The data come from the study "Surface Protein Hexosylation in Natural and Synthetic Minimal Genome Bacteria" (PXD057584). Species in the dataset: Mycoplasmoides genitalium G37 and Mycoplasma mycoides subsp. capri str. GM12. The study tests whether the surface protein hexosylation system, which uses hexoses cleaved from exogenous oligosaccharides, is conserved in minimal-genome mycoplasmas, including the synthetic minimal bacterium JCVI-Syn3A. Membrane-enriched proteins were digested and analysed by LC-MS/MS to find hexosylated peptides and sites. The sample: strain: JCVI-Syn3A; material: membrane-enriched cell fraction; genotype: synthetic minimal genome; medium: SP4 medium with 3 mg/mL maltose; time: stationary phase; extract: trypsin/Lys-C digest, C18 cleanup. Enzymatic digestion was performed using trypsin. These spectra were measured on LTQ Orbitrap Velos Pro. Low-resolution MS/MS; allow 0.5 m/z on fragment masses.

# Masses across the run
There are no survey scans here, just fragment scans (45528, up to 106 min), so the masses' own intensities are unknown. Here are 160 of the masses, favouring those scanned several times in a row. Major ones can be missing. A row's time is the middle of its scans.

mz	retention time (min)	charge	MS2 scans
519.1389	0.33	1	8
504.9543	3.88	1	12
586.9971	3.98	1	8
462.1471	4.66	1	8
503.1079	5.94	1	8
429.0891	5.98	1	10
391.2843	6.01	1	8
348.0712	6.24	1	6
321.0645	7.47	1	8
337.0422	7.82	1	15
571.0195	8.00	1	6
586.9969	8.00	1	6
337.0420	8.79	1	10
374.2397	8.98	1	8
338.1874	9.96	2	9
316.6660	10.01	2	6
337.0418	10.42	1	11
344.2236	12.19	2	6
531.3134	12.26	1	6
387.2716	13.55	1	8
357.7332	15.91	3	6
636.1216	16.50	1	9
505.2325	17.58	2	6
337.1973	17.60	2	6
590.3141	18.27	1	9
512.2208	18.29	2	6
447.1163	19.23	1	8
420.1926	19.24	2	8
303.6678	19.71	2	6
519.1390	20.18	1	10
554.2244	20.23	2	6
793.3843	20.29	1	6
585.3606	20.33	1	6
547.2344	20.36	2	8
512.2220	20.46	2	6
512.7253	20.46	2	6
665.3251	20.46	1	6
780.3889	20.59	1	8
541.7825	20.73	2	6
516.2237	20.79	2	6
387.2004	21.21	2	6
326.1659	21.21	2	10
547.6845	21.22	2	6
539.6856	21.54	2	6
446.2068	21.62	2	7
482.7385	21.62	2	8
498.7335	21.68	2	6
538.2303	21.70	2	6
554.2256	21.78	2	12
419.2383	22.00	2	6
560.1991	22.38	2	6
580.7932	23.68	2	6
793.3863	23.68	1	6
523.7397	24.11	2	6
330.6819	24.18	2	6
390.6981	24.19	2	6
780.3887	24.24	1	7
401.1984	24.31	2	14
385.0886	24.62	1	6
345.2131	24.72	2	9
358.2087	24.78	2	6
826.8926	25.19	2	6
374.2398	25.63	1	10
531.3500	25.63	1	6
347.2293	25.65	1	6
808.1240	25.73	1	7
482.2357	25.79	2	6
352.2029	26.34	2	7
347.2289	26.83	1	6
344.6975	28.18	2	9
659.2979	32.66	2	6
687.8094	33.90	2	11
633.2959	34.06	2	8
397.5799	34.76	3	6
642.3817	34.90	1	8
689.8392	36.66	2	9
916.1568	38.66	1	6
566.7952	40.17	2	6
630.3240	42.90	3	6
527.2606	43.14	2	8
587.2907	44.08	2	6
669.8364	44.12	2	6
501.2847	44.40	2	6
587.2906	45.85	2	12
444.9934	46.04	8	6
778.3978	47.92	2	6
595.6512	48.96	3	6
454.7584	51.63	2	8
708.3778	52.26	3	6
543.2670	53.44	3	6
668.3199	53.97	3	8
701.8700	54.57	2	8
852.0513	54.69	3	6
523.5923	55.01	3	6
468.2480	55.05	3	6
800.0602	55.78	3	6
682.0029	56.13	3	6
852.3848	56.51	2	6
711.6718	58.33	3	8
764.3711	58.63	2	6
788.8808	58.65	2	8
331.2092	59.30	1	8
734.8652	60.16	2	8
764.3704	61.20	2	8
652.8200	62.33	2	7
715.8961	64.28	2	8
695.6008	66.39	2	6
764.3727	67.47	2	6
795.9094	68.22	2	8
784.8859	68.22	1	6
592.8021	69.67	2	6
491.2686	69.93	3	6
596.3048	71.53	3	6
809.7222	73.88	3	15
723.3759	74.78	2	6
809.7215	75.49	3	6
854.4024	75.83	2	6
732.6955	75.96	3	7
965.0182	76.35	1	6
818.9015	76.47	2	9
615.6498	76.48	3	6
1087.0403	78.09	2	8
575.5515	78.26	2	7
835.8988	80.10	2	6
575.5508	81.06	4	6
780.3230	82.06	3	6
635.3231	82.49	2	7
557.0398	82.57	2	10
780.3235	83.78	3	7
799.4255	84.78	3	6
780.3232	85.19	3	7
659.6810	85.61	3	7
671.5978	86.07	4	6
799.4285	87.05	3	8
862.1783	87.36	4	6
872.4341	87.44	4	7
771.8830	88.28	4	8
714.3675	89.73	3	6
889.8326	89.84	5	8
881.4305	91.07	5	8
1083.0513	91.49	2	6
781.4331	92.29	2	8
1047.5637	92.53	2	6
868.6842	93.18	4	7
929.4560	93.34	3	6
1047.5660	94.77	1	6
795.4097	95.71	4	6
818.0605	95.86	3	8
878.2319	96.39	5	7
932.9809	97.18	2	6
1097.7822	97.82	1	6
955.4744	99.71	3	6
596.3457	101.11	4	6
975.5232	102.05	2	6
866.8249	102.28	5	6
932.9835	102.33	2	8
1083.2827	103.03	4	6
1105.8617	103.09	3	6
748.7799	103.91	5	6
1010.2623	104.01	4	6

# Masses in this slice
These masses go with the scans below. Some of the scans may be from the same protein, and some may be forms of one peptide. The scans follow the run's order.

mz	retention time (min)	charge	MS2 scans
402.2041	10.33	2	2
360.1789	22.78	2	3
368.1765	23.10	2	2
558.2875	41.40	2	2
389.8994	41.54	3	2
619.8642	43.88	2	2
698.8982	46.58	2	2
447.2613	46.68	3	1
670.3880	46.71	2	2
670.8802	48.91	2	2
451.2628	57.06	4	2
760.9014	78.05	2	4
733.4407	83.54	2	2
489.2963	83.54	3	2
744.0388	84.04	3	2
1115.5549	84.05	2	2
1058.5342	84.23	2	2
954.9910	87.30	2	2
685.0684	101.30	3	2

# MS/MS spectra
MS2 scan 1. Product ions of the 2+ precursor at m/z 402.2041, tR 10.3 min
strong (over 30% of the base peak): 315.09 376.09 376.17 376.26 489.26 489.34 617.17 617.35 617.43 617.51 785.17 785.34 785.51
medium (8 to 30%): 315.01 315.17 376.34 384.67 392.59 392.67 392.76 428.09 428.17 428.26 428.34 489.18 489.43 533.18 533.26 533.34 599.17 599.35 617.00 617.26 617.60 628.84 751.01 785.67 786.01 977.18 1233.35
Top hit: GEQISNR
Confidence: 98%
From: Small ribosomal subunit protein uS3 (rpsC, Q6MSN1, Mycoplasma mycoides)
Fragment matches: 315.09 b3; 376.17 y3; 428.17 b4; 489.26 y4; 599.35 y5-H2O; 617.35 y5

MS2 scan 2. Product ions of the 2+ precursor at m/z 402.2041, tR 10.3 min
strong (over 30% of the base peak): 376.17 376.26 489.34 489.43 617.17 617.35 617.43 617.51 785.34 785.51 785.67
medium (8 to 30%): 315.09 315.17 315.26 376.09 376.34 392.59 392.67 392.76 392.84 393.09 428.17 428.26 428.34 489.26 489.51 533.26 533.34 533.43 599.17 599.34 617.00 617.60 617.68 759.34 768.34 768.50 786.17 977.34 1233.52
Same precursor as scan 1 and at about the same time. Shared peaks include that scan's b3, b4, y3, y4 and y5.
Top hit: GEQISNR
Confidence: 90%
From: Small ribosomal subunit protein uS3 (rpsC, Q6MSN1, Mycoplasma mycoides)
Fragment matches: 315.17 b3; 376.26 y3; 393.09 prec-H2O²⁺; 428.26 b4; 489.34 y4; 599.34 y5-H2O; 617.35 y5

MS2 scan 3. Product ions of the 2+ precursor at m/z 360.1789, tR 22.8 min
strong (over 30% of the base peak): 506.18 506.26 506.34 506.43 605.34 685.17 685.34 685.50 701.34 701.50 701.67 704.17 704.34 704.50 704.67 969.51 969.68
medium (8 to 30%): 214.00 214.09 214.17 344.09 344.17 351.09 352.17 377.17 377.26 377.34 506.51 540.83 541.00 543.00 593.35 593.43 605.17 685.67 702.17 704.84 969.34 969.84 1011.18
Top hit: GGVEMAR
Confidence: 50%
From: Small ribosomal subunit protein uS3 (rpsC, Q6MSN1, Mycoplasma mycoides), if the peptide is right
Fragment matches: 214.09 b3; 351.09 prec-H2O²⁺; 377.26 y3; 506.34 y4; 605.34 y5

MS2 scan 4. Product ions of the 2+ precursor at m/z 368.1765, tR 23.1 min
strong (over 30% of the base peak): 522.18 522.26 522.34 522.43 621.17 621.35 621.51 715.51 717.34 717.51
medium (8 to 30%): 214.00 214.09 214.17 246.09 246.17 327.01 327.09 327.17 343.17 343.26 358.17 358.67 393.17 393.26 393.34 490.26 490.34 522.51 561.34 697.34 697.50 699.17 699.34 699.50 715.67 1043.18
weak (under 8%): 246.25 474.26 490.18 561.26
Top hit: GGVEM[Oxidation]AR
Confidence: 99%
From: Small ribosomal subunit protein uS3 (rpsC, Q6MSN1, Mycoplasma mycoides)
Fragment matches: 214.09 b3; 246.17 y2; 343.26 b4; 393.26 y3; 490.26 b5; 522.34 y4; 561.34 b6; 621.35 y5

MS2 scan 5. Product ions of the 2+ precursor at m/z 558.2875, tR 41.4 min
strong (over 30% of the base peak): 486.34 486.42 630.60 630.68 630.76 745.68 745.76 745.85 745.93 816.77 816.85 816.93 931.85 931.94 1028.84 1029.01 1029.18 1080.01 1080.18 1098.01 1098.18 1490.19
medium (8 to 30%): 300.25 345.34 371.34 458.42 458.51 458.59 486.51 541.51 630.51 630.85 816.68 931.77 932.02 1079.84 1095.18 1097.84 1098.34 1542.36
Top hit: SPDADATLVAR
Confidence: 99%
From: Small ribosomal subunit protein uS3 (rpsC, Q6MSN1, Mycoplasma mycoides)
Fragment matches: 300.25 b3; 345.34 y3; 371.34 b4; 458.51 y4; 486.42 b5; 541.51 y5-H2O; 630.68 y6; 745.76 y7; 816.85 y8; 931.85 y9; 1029.01 y10

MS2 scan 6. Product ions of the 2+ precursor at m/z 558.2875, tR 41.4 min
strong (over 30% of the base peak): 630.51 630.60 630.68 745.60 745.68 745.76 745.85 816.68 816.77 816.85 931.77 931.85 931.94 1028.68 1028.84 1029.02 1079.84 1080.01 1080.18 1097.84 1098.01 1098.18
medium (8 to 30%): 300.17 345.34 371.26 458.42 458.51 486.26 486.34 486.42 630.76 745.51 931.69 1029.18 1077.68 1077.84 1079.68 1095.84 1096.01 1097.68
The same precursor as scan 5 and at about the same time. Shared peaks include that scan's b5, y3, y4, y6, y7, y8, y9 and y10.
Top hit: SPDADATLVAR
Confidence: 90%
From: Small ribosomal subunit protein uS3 (rpsC, Q6MSN1, Mycoplasma mycoides)
Fragment matches: 300.17 b3; 345.34 y3; 371.26 b4; 458.51 y4; 486.34 b5; 630.60 y6; 745.68 y7; 816.77 y8; 931.85 y9; 1028.84 y10

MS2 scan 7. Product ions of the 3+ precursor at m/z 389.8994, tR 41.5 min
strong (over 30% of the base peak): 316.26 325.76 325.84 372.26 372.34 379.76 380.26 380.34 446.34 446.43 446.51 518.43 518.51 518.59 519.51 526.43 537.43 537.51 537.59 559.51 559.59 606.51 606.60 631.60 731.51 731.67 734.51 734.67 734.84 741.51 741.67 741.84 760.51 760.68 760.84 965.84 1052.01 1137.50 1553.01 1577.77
Top hit: not identified

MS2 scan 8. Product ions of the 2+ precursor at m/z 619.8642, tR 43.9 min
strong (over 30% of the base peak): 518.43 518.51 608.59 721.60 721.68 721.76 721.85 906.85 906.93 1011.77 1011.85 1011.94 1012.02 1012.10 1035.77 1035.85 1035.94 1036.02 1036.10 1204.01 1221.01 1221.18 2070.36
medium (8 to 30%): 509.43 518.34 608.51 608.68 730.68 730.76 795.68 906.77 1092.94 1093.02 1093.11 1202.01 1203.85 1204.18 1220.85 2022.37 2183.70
Top hit: ARPAIVLGQEGK
Confidence: 90%
From: Small ribosomal subunit protein uS3 (rpsC, Q6MSN1, Mycoplasma mycoides)
Fragment matches: 509.43 b5; 518.43 y5; 608.59 b6; 721.68 b7; 730.68 y7; 906.85 b9; 1011.85 y10; 1035.94 b10; 1093.02 b11

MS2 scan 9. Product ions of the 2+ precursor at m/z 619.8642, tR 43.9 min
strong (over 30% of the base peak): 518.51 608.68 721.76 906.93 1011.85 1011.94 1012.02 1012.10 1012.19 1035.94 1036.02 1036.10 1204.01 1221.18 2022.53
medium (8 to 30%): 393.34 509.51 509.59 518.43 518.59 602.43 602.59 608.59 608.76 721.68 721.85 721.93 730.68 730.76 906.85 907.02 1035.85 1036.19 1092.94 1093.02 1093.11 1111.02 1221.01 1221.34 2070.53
Same precursor as scan 8 and at about the same time. Shared peaks include that scan's b6, b7, b9, b10, b11, y5, y7 and y10.
Top hit: ARPAIVLGQEGK
Confidence: 99%
From: Small ribosomal subunit protein uS3 (rpsC, Q6MSN1, Mycoplasma mycoides)
Fragment matches: 509.59 b5; 518.51 y5; 608.68 b6; 721.76 b7; 730.76 y7; 906.93 b9; 1012.02 y10; 1036.02 b10; 1093.02 b11

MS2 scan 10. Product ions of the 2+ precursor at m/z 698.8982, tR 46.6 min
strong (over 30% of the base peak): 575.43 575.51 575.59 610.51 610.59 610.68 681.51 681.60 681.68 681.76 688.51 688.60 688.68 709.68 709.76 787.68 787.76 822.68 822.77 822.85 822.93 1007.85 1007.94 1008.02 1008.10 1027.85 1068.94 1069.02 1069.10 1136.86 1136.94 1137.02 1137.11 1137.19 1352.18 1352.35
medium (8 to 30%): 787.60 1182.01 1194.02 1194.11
Top hit: TARPAIVLGQE[Carbamidomethyl]GK
Confidence: 30%
Alternatives: TARPAIVLGQEGK[Carbamidomethyl] (prob. 5%)
Positional isomers that this scan does not fully resolve.
From: Small ribosomal subunit protein uS3 (rpsC, Q6MSN1, Mycoplasma mycoides), if the peptide is right
Fragment matches under the best match: 575.51 y5; 610.59 b6; 688.60 y6; 709.68 b7; 787.68 y7; 822.85 b8; 1007.94 b10; 1069.02 y10; 1194.02 b11

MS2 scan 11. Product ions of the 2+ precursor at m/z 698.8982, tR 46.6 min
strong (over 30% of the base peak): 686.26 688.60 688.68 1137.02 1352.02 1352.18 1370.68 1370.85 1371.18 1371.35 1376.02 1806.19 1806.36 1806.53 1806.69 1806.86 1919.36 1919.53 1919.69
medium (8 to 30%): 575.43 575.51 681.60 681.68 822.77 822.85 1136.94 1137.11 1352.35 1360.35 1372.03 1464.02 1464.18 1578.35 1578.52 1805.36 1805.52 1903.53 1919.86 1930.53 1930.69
Top hit: no reliable match

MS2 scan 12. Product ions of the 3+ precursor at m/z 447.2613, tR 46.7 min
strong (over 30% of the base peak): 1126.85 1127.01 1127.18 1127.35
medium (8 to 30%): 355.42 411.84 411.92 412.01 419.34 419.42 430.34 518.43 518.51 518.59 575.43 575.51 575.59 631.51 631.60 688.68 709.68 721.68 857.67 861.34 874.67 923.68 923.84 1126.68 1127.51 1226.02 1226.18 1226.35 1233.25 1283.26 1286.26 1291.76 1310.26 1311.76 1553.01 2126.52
Top hit: TARPAIVLGQEGK
Confidence: 60%
From: Small ribosomal subunit protein uS3 (rpsC, Q6MSN1, Mycoplasma mycoides), if the peptide is right
Fragment matches: 355.42 b7²⁺; 411.92 b8²⁺; 518.51 y5; 575.51 y11-H2O²⁺; 631.60 y6; 709.68 b7

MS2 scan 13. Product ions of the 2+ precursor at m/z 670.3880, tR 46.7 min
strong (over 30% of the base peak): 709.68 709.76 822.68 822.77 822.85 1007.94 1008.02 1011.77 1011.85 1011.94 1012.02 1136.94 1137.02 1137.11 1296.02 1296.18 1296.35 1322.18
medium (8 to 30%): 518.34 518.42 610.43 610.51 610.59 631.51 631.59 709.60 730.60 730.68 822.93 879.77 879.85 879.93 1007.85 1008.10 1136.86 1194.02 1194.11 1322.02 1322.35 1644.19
Relative to scan 8, this peptide measures about 101.05 Da heavier. The peaks in common include scan 8's y5, y7 and y10. Moved by the same mass: scan 8's b5 to 610.51 (b6 here), b6 to 709.68 (b7 here), b7 to 822.77 (b8 here), b9 to 1008.02 (b10 here), b10 to 1137.02 (b11 here).
Top hit: TARPAIVLGQEGK
Confidence: 99%
From: Small ribosomal subunit protein uS3 (rpsC, Q6MSN1, Mycoplasma mycoides)
Fragment matches: 518.42 y5; 610.51 b6; 631.51 y6; 709.68 b7; 730.68 y7; 822.77 b8; 879.85 b9; 1008.02 b10; 1011.94 y10; 1137.02 b11; 1194.02 b12

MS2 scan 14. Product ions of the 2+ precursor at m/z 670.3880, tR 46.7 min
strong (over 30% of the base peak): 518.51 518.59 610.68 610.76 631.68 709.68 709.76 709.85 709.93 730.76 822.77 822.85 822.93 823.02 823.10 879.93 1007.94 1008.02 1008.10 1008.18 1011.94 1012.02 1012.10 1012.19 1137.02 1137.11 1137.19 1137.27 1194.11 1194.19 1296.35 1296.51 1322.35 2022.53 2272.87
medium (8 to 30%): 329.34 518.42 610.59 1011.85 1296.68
Same precursor as scan 13 and at about the same time. The peaks in common include that scan's b9, b10, b11, b12, y5, y6, y7 and y10.
Top hit: TARPAIVLGQEGK
Confidence: 99%
From: Small ribosomal subunit protein uS3 (rpsC, Q6MSN1, Mycoplasma mycoides)
Fragment matches: 329.34 b3; 518.51 y5; 610.68 b6; 631.68 y6; 709.85 b7; 730.76 y7; 822.93 b8; 879.93 b9; 1008.02 b10; 1012.02 y10; 1137.11 b11; 1194.11 b12

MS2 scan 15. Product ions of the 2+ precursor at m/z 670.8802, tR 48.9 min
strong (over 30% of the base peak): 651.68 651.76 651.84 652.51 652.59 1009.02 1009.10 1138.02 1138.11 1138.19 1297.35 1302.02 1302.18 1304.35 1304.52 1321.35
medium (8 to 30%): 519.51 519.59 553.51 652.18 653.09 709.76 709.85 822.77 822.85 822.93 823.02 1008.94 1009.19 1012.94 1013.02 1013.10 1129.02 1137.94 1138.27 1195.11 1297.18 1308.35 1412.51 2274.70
Top hit: TARPAIVLGQ[Deamidated]EGK
Confidence: 50%
From: Small ribosomal subunit protein uS3 (rpsC, Q6MSN1, Mycoplasma mycoides), if the peptide is right
Fragment matches: 519.51 y5; 709.76 b7; 822.85 b8; 1009.02 b10; 1013.02 y10; 1138.11 b11; 1195.11 b12

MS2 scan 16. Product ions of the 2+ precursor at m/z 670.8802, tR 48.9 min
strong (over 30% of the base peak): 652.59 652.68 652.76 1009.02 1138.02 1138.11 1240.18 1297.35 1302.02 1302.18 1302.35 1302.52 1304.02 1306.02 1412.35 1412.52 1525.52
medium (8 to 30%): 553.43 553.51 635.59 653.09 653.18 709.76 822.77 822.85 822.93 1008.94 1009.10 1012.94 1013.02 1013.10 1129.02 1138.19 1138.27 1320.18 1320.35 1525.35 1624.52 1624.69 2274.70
Top hit: TARPAIVLGQ[Deamidated]EGK
Confidence: 45%
From: Small ribosomal subunit protein uS3 (rpsC, Q6MSN1, Mycoplasma mycoides), if the peptide is right
Fragment matches: 709.76 b7; 822.85 b8; 1009.02 b10; 1013.02 y10; 1138.11 b11; 1240.18 y12

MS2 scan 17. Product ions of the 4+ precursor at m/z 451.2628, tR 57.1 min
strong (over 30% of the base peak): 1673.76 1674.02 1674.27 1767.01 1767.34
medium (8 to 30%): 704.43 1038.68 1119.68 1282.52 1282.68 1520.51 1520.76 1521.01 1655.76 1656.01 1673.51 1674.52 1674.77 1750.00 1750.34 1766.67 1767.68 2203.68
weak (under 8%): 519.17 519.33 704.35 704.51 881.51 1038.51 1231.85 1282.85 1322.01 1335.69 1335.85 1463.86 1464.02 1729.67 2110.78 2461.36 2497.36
Top hit: KPIKPSLLELEQNHR
Confidence: 90%
From: Ribosomal RNA small subunit methyltransferase H (rsmH, P62473, Mycoplasma mycoides)
Fragment matches: 1038.68 y8; 1119.68 b10; 1231.85 b11-NH3; 1335.85 y11; 1463.86 y12; 1656.01 y14-H2O; 1674.02 y14

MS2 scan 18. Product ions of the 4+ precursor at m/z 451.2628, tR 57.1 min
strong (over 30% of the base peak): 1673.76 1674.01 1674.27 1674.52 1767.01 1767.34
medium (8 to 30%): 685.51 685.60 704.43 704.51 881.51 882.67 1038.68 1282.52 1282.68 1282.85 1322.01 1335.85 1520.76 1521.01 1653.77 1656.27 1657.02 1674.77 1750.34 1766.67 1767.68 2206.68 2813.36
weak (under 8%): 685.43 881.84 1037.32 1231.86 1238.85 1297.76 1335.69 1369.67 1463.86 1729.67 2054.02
Same precursor as scan 17 and at about the same time. Recurring here: scan 17's y8, y11, y12 and y14.
Top hit: KPIKPSLLELEQNHR
Confidence: 90%
From: Ribosomal RNA small subunit methyltransferase H (rsmH, P62473, Mycoplasma mycoides)
Fragment matches: 1038.68 y8; 1231.86 b11-NH3; 1238.85 y10; 1335.85 y11; 1463.86 y12; 1657.02 y14-NH3; 1674.01 y14

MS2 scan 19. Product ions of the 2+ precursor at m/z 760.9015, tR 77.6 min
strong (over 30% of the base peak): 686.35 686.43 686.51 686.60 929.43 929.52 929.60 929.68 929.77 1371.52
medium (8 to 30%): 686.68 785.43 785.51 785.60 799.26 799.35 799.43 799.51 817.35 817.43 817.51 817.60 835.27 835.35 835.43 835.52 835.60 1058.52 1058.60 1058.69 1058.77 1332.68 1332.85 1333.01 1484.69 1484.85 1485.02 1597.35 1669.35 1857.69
Top hit: EGYLEGSVPLSTLR
Confidence: 90%
From: Small ribosomal subunit protein uS3 (rpsC, Q6MSN1, Mycoplasma mycoides)
Fragment matches: 686.43 y6; 785.51 y7; 817.43 b8-H2O; 835.43 b8; 929.60 y9; 1058.69 y10

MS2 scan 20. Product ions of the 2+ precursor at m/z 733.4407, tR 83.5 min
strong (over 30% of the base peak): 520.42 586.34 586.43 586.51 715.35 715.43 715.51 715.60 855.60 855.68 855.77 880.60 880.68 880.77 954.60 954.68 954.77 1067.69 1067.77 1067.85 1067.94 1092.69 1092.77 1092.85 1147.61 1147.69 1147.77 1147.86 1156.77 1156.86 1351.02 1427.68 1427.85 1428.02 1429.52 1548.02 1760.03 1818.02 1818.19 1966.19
Top hit: DIAVLVLRPDINK
Confidence: 90%
From: Uncharacterized protein (TS59_0268, A0AAE2EIS4, Mycoplasma mycoides)
Fragment matches: 586.43 y5; 855.68 y7; 880.68 b8; 954.68 y8; 1067.85 y9; 1092.77 b10; 1351.02 y12

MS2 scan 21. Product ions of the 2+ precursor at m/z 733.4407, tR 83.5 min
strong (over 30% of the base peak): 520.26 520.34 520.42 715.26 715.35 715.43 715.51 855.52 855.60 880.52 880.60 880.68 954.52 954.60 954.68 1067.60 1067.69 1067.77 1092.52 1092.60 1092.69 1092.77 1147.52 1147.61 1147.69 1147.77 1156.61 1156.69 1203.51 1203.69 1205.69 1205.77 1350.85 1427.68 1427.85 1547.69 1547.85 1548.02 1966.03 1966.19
Same precursor as scan 20 and at about the same time. Recurring here: scan 20's b8, b10, y7, y8, y9 and y12.
Top hit: DIAVLVLRPDINK
Confidence: 90%
From: Uncharacterized protein (TS59_0268, A0AAE2EIS4, Mycoplasma mycoides)
Fragment matches: 855.60 y7; 880.60 b8; 954.60 y8; 1067.69 y9; 1092.69 b10; 1205.69 b11; 1350.85 y12

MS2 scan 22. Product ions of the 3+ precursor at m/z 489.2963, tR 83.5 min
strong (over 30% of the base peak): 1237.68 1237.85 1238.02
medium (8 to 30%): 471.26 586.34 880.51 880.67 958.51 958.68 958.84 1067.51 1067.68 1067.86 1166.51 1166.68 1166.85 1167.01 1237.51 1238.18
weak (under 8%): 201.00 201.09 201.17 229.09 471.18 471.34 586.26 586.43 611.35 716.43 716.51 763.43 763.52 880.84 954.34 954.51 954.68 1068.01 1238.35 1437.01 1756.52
The same neutral mass as scan 20, in a different charge state and at about the same time. Recurring here: scan 20's b8, y5, y8 and y9.
Top hit: DIAVLVLRPDINK
Confidence: 99%
From: Uncharacterized protein (TS59_0268, A0AAE2EIS4, Mycoplasma mycoides)
Fragment matches: 201.09 a2; 229.09 b2; 471.26 y4-H2O; 586.34 y5; 611.35 b6; 880.67 b8; 954.51 y8; 1067.68 y9; 1166.85 y10; 1237.85 y11

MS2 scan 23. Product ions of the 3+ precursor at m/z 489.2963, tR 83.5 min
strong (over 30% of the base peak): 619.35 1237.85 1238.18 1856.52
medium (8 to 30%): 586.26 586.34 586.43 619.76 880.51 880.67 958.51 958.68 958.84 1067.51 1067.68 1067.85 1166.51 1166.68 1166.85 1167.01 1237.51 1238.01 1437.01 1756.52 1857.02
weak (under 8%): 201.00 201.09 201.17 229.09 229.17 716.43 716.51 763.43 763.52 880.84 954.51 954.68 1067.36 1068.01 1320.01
Same precursor as scan 22 and at about the same time. Recurring here: scan 22's b2, b8, y5, y8, y9, y10 and y11.
Top hit: DIAVLVLRPDINK
Confidence: 99%
From: Uncharacterized protein (TS59_0268, A0AAE2EIS4, Mycoplasma mycoides)
Fragment matches: 201.09 a2; 229.09 b2; 586.34 y5; 619.35 y11²⁺; 880.67 b8; 954.68 y8; 1067.68 y9; 1166.68 y10; 1237.85 y11; 1320.01 b12

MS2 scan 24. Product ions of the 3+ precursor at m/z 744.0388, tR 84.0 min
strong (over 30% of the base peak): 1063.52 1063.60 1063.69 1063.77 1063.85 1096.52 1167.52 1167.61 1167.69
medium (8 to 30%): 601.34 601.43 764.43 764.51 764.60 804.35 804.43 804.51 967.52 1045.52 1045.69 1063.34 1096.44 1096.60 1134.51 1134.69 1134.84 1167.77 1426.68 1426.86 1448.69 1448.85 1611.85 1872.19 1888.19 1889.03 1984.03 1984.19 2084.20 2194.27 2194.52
Top hit: NNIDYALYEAPTTYGQIGVK
Confidence: 90%
From: Small ribosomal subunit protein uS3 (rpsC, Q6MSN1, Mycoplasma mycoides)
Fragment matches: 601.43 y6; 764.51 y7; 804.43 b7; 967.52 b8; 1045.69 y10-H2O; 1063.69 y10; 1096.52 b9; 1134.69 y11; 1167.69 b10; 1426.86 y13; 1448.85 b13-H2O; 1611.85 b14-H2O; 1984.03 y18-H2O; 2084.20 b19

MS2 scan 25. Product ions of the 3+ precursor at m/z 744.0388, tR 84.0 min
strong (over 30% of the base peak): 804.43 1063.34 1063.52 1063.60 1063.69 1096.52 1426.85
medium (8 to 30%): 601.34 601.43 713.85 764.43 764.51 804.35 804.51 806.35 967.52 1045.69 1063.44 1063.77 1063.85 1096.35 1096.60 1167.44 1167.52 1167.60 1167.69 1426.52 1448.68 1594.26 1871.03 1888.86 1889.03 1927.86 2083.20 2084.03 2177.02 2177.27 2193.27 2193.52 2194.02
The same precursor as scan 24 and at about the same time. The peaks in common include scan 24's b7, b8, b9, b10, y6, y7, y10 and y13.
Top hit: NNIDYALYEAPTTYGQIGVK
Confidence: 99%
From: Small ribosomal subunit protein uS3 (rpsC, Q6MSN1, Mycoplasma mycoides)
Fragment matches: 601.34 y6; 713.85 y13²⁺; 764.43 y7; 804.43 b7; 806.35 y15²⁺ or b14-H2O²⁺; 967.52 b8; 1045.69 y10-H2O; 1063.52 y10; 1096.52 b9; 1167.52 b10; 1426.85 y13; 1448.68 b13-H2O; 1871.03 y17-H2O; 1888.86 y17; 1927.86 b17

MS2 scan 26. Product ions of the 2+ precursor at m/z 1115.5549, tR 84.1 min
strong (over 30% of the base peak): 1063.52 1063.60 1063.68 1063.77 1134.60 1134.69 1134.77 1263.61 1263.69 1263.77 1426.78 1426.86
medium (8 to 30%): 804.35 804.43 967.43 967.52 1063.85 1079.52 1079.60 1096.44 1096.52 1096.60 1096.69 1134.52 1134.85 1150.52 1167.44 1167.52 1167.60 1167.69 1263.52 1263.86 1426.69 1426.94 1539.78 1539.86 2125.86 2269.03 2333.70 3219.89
Same neutral mass as scan 24, at another charge and at about the same time. Recurring here: that scan's b7, b8, b9, b10, y10, y11 and y13.
Top hit: NNIDYALYEAPTTYGQIGVK
Confidence: 90%
From: Small ribosomal subunit protein uS3 (rpsC, Q6MSN1, Mycoplasma mycoides)
Fragment matches: 804.35 b7; 967.52 b8; 1063.68 y10; 1079.52 b9-NH3; 1096.60 b9; 1134.69 y11; 1150.52 b10-NH3; 1167.60 b10; 1263.69 y12; 1426.78 y13; 1539.78 y14

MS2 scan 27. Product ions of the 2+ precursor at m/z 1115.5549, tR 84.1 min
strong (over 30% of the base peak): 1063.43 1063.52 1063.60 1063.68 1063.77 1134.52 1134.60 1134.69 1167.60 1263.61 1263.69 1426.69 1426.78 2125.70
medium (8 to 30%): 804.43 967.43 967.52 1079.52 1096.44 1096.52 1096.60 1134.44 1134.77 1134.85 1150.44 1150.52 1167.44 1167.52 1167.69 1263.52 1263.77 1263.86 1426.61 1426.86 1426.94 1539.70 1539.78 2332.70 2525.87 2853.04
Same precursor as scan 26 and at about the same time. The peaks in common include scan 26's b8, b9, b10, y10, y11, y12, y13 and y14.
Top hit: NNIDYALYEAPTTYGQIGVK
Confidence: 90%
From: Small ribosomal subunit protein uS3 (rpsC, Q6MSN1, Mycoplasma mycoides)
Fragment matches: 804.43 b7; 967.52 b8; 1063.60 y10; 1079.52 b9-NH3; 1096.52 b9; 1134.60 y11; 1150.44 b10-NH3; 1167.60 b10; 1263.69 y12; 1426.69 y13; 1539.70 y14

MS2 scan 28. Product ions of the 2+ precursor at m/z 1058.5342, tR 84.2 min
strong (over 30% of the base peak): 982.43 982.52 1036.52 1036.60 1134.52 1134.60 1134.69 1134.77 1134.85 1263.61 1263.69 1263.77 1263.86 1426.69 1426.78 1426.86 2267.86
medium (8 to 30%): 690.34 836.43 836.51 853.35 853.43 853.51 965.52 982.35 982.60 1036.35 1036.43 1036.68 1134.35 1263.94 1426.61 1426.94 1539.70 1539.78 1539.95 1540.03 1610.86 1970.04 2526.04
Against scan 24, the neutral mass is about 114.04 Da lighter. Recurring here: that scan's y11 and y13. Shifted by that mass: that scan's b7 to 690.34 (b6 here), b8 to 853.43 (b7 here), b9 to 982.52 (b8 here), b19 to 1970.04 (b18 here).
Top hit: NIDYALYEAPTTYGQIGVK
Confidence: 90%
From: Small ribosomal subunit protein uS3 (rpsC, Q6MSN1, Mycoplasma mycoides)
Fragment matches: 690.34 b6; 836.43 b7-NH3; 853.43 b7; 965.52 b8-NH3; 982.52 b8; 1036.52 b9-NH3; 1134.69 y11; 1263.77 y12; 1426.69 y13; 1539.95 y14; 1610.86 y15; 1970.04 b18

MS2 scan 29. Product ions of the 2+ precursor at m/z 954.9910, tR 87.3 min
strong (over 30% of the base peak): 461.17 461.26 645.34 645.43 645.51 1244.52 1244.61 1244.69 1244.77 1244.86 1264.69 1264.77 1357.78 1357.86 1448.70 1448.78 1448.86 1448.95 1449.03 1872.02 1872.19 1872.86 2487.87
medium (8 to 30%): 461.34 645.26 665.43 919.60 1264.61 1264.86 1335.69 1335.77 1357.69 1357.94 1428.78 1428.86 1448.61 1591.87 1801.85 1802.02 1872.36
Top hit: GFLYAIDQDQIAIDQAK
Confidence: 90%
From: Ribosomal RNA small subunit methyltransferase H (rsmH, P62473, Mycoplasma mycoides)
Fragment matches: 461.26 y4; 645.43 y6; 665.43 b6; 1244.69 y11; 1264.77 b11; 1335.69 b12; 1357.86 y12; 1428.78 y13; 1448.78 b13; 1591.87 y14

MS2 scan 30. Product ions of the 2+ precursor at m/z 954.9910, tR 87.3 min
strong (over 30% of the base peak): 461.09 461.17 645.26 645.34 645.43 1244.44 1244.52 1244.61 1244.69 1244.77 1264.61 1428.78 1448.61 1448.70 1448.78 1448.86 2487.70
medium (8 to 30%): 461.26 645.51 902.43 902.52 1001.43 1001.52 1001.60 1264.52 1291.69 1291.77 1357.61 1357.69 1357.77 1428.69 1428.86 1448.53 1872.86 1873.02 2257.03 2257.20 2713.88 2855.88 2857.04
Same precursor as scan 29 and at about the same time. Recurring here: that scan's b11, b13, y4, y6, y11, y12 and y13.
Top hit: GFLYAIDQDQIAIDQAK
Confidence: 90%
From: Ribosomal RNA small subunit methyltransferase H (rsmH, P62473, Mycoplasma mycoides)
Fragment matches: 461.17 y4; 645.34 y6; 1001.52 y9; 1244.69 y11; 1264.61 b11; 1357.69 y12; 1428.78 y13; 1448.70 b13

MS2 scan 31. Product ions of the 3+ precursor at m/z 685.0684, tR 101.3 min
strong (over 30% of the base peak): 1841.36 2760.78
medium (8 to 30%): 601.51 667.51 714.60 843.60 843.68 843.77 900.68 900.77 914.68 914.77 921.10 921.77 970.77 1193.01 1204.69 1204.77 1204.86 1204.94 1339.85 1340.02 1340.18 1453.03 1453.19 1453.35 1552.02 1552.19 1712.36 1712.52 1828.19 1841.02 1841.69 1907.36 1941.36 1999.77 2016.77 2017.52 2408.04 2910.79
Top hit: IVESRPINSTLELVEIIK
Confidence: 90%
From: Ribosomal RNA small subunit methyltransferase H (rsmH, P62473, Mycoplasma mycoides)
Fragment matches: 601.51 y5; 714.60 y6; 843.68 y7; 921.10 y16²⁺; 970.77 y17²⁺; 1193.01 b11-H2O; 1340.02 b12; 1453.19 b13; 1552.19 b14; 1712.36 y15; 1841.36 y16; 1907.36 b17

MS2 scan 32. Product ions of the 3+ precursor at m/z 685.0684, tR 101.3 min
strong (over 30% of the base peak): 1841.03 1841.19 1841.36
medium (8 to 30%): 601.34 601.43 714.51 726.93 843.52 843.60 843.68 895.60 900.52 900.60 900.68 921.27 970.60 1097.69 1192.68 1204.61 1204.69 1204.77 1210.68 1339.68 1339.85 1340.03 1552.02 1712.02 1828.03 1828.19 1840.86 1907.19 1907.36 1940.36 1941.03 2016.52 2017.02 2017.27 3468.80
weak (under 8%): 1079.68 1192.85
The same precursor as scan 31 and at about the same time. Shared peaks include that scan's b17, y5, y6, y7, y15, y16, y16²⁺ and y17²⁺.
Top hit: IVESRPINSTLELVEIIK
Confidence: 99%
From: Ribosomal RNA small subunit methyltransferase H (rsmH, P62473, Mycoplasma mycoides)
Fragment matches: 601.43 y5; 714.51 y6; 726.93 b13²⁺; 843.60 y7; 921.27 y16²⁺; 970.60 y17²⁺; 1079.68 b10-H2O; 1097.69 b10; 1192.68 b11-H2O; 1210.68 b11; 1339.85 b12; 1552.02 b14; 1712.02 y15; 1841.19 y16; 1907.19 b17; 1940.36 y17

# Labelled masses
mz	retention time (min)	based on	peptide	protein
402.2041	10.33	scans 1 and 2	GEQISNR	rpsC
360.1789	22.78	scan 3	GGVEMAR (uncertain)	rpsC, if the peptide is right
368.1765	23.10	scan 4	GGVEM[Oxidation]AR	rpsC
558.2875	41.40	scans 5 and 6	SPDADATLVAR	rpsC
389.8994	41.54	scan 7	no label	-
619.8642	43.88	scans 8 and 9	ARPAIVLGQEGK	rpsC
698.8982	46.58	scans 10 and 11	TARPAIVLGQE[Carbamidomethyl]GK (only a guess)	rpsC, if the peptide is right
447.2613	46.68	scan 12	TARPAIVLGQEGK (uncertain)	rpsC, if the peptide is right
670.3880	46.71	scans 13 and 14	TARPAIVLGQEGK	rpsC
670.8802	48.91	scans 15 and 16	TARPAIVLGQ[Deamidated]EGK (only a guess)	rpsC, if the peptide is right
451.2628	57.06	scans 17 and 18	KPIKPSLLELEQNHR	rsmH
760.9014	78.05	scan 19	EGYLEGSVPLSTLR	rpsC
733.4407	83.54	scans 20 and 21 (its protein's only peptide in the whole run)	DIAVLVLRPDINK	Uncharacterized protein (A0AAE2EIS4) (rests on one peptide)
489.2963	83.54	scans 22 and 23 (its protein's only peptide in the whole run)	DIAVLVLRPDINK	Uncharacterized protein (A0AAE2EIS4) (rests on one peptide)
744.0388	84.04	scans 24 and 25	NNIDYALYEAPTTYGQIGVK	rpsC
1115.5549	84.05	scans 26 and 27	NNIDYALYEAPTTYGQIGVK	rpsC
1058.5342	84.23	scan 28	NIDYALYEAPTTYGQIGVK	rpsC
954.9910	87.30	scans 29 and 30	GFLYAIDQDQIAIDQAK	rsmH
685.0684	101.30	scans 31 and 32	IVESRPINSTLELVEIIK	rsmH

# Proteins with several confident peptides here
- Scans 1, 2, 4, 5, 6, 8, 9, 13, 14, 19, 24, 25, 26, 27 and 28: 8 peptides of Small ribosomal subunit protein uS3 (rpsC, Q6MSN1, Mycoplasma mycoides). These scans cover residues 70-82, 111-121, 124-130, 161-167 and 169-202 of its 233 residues. Scans 3, 10, 12, 15 and 16 may belong here too.
- Scans 17, 18, 29, 30, 31 and 32: 3 peptides of Ribosomal RNA small subunit methyltransferase H (rsmH, P62473, Mycoplasma mycoides). These scans cover residues 46-62, 167-184 and 282-296 of its 308 residues.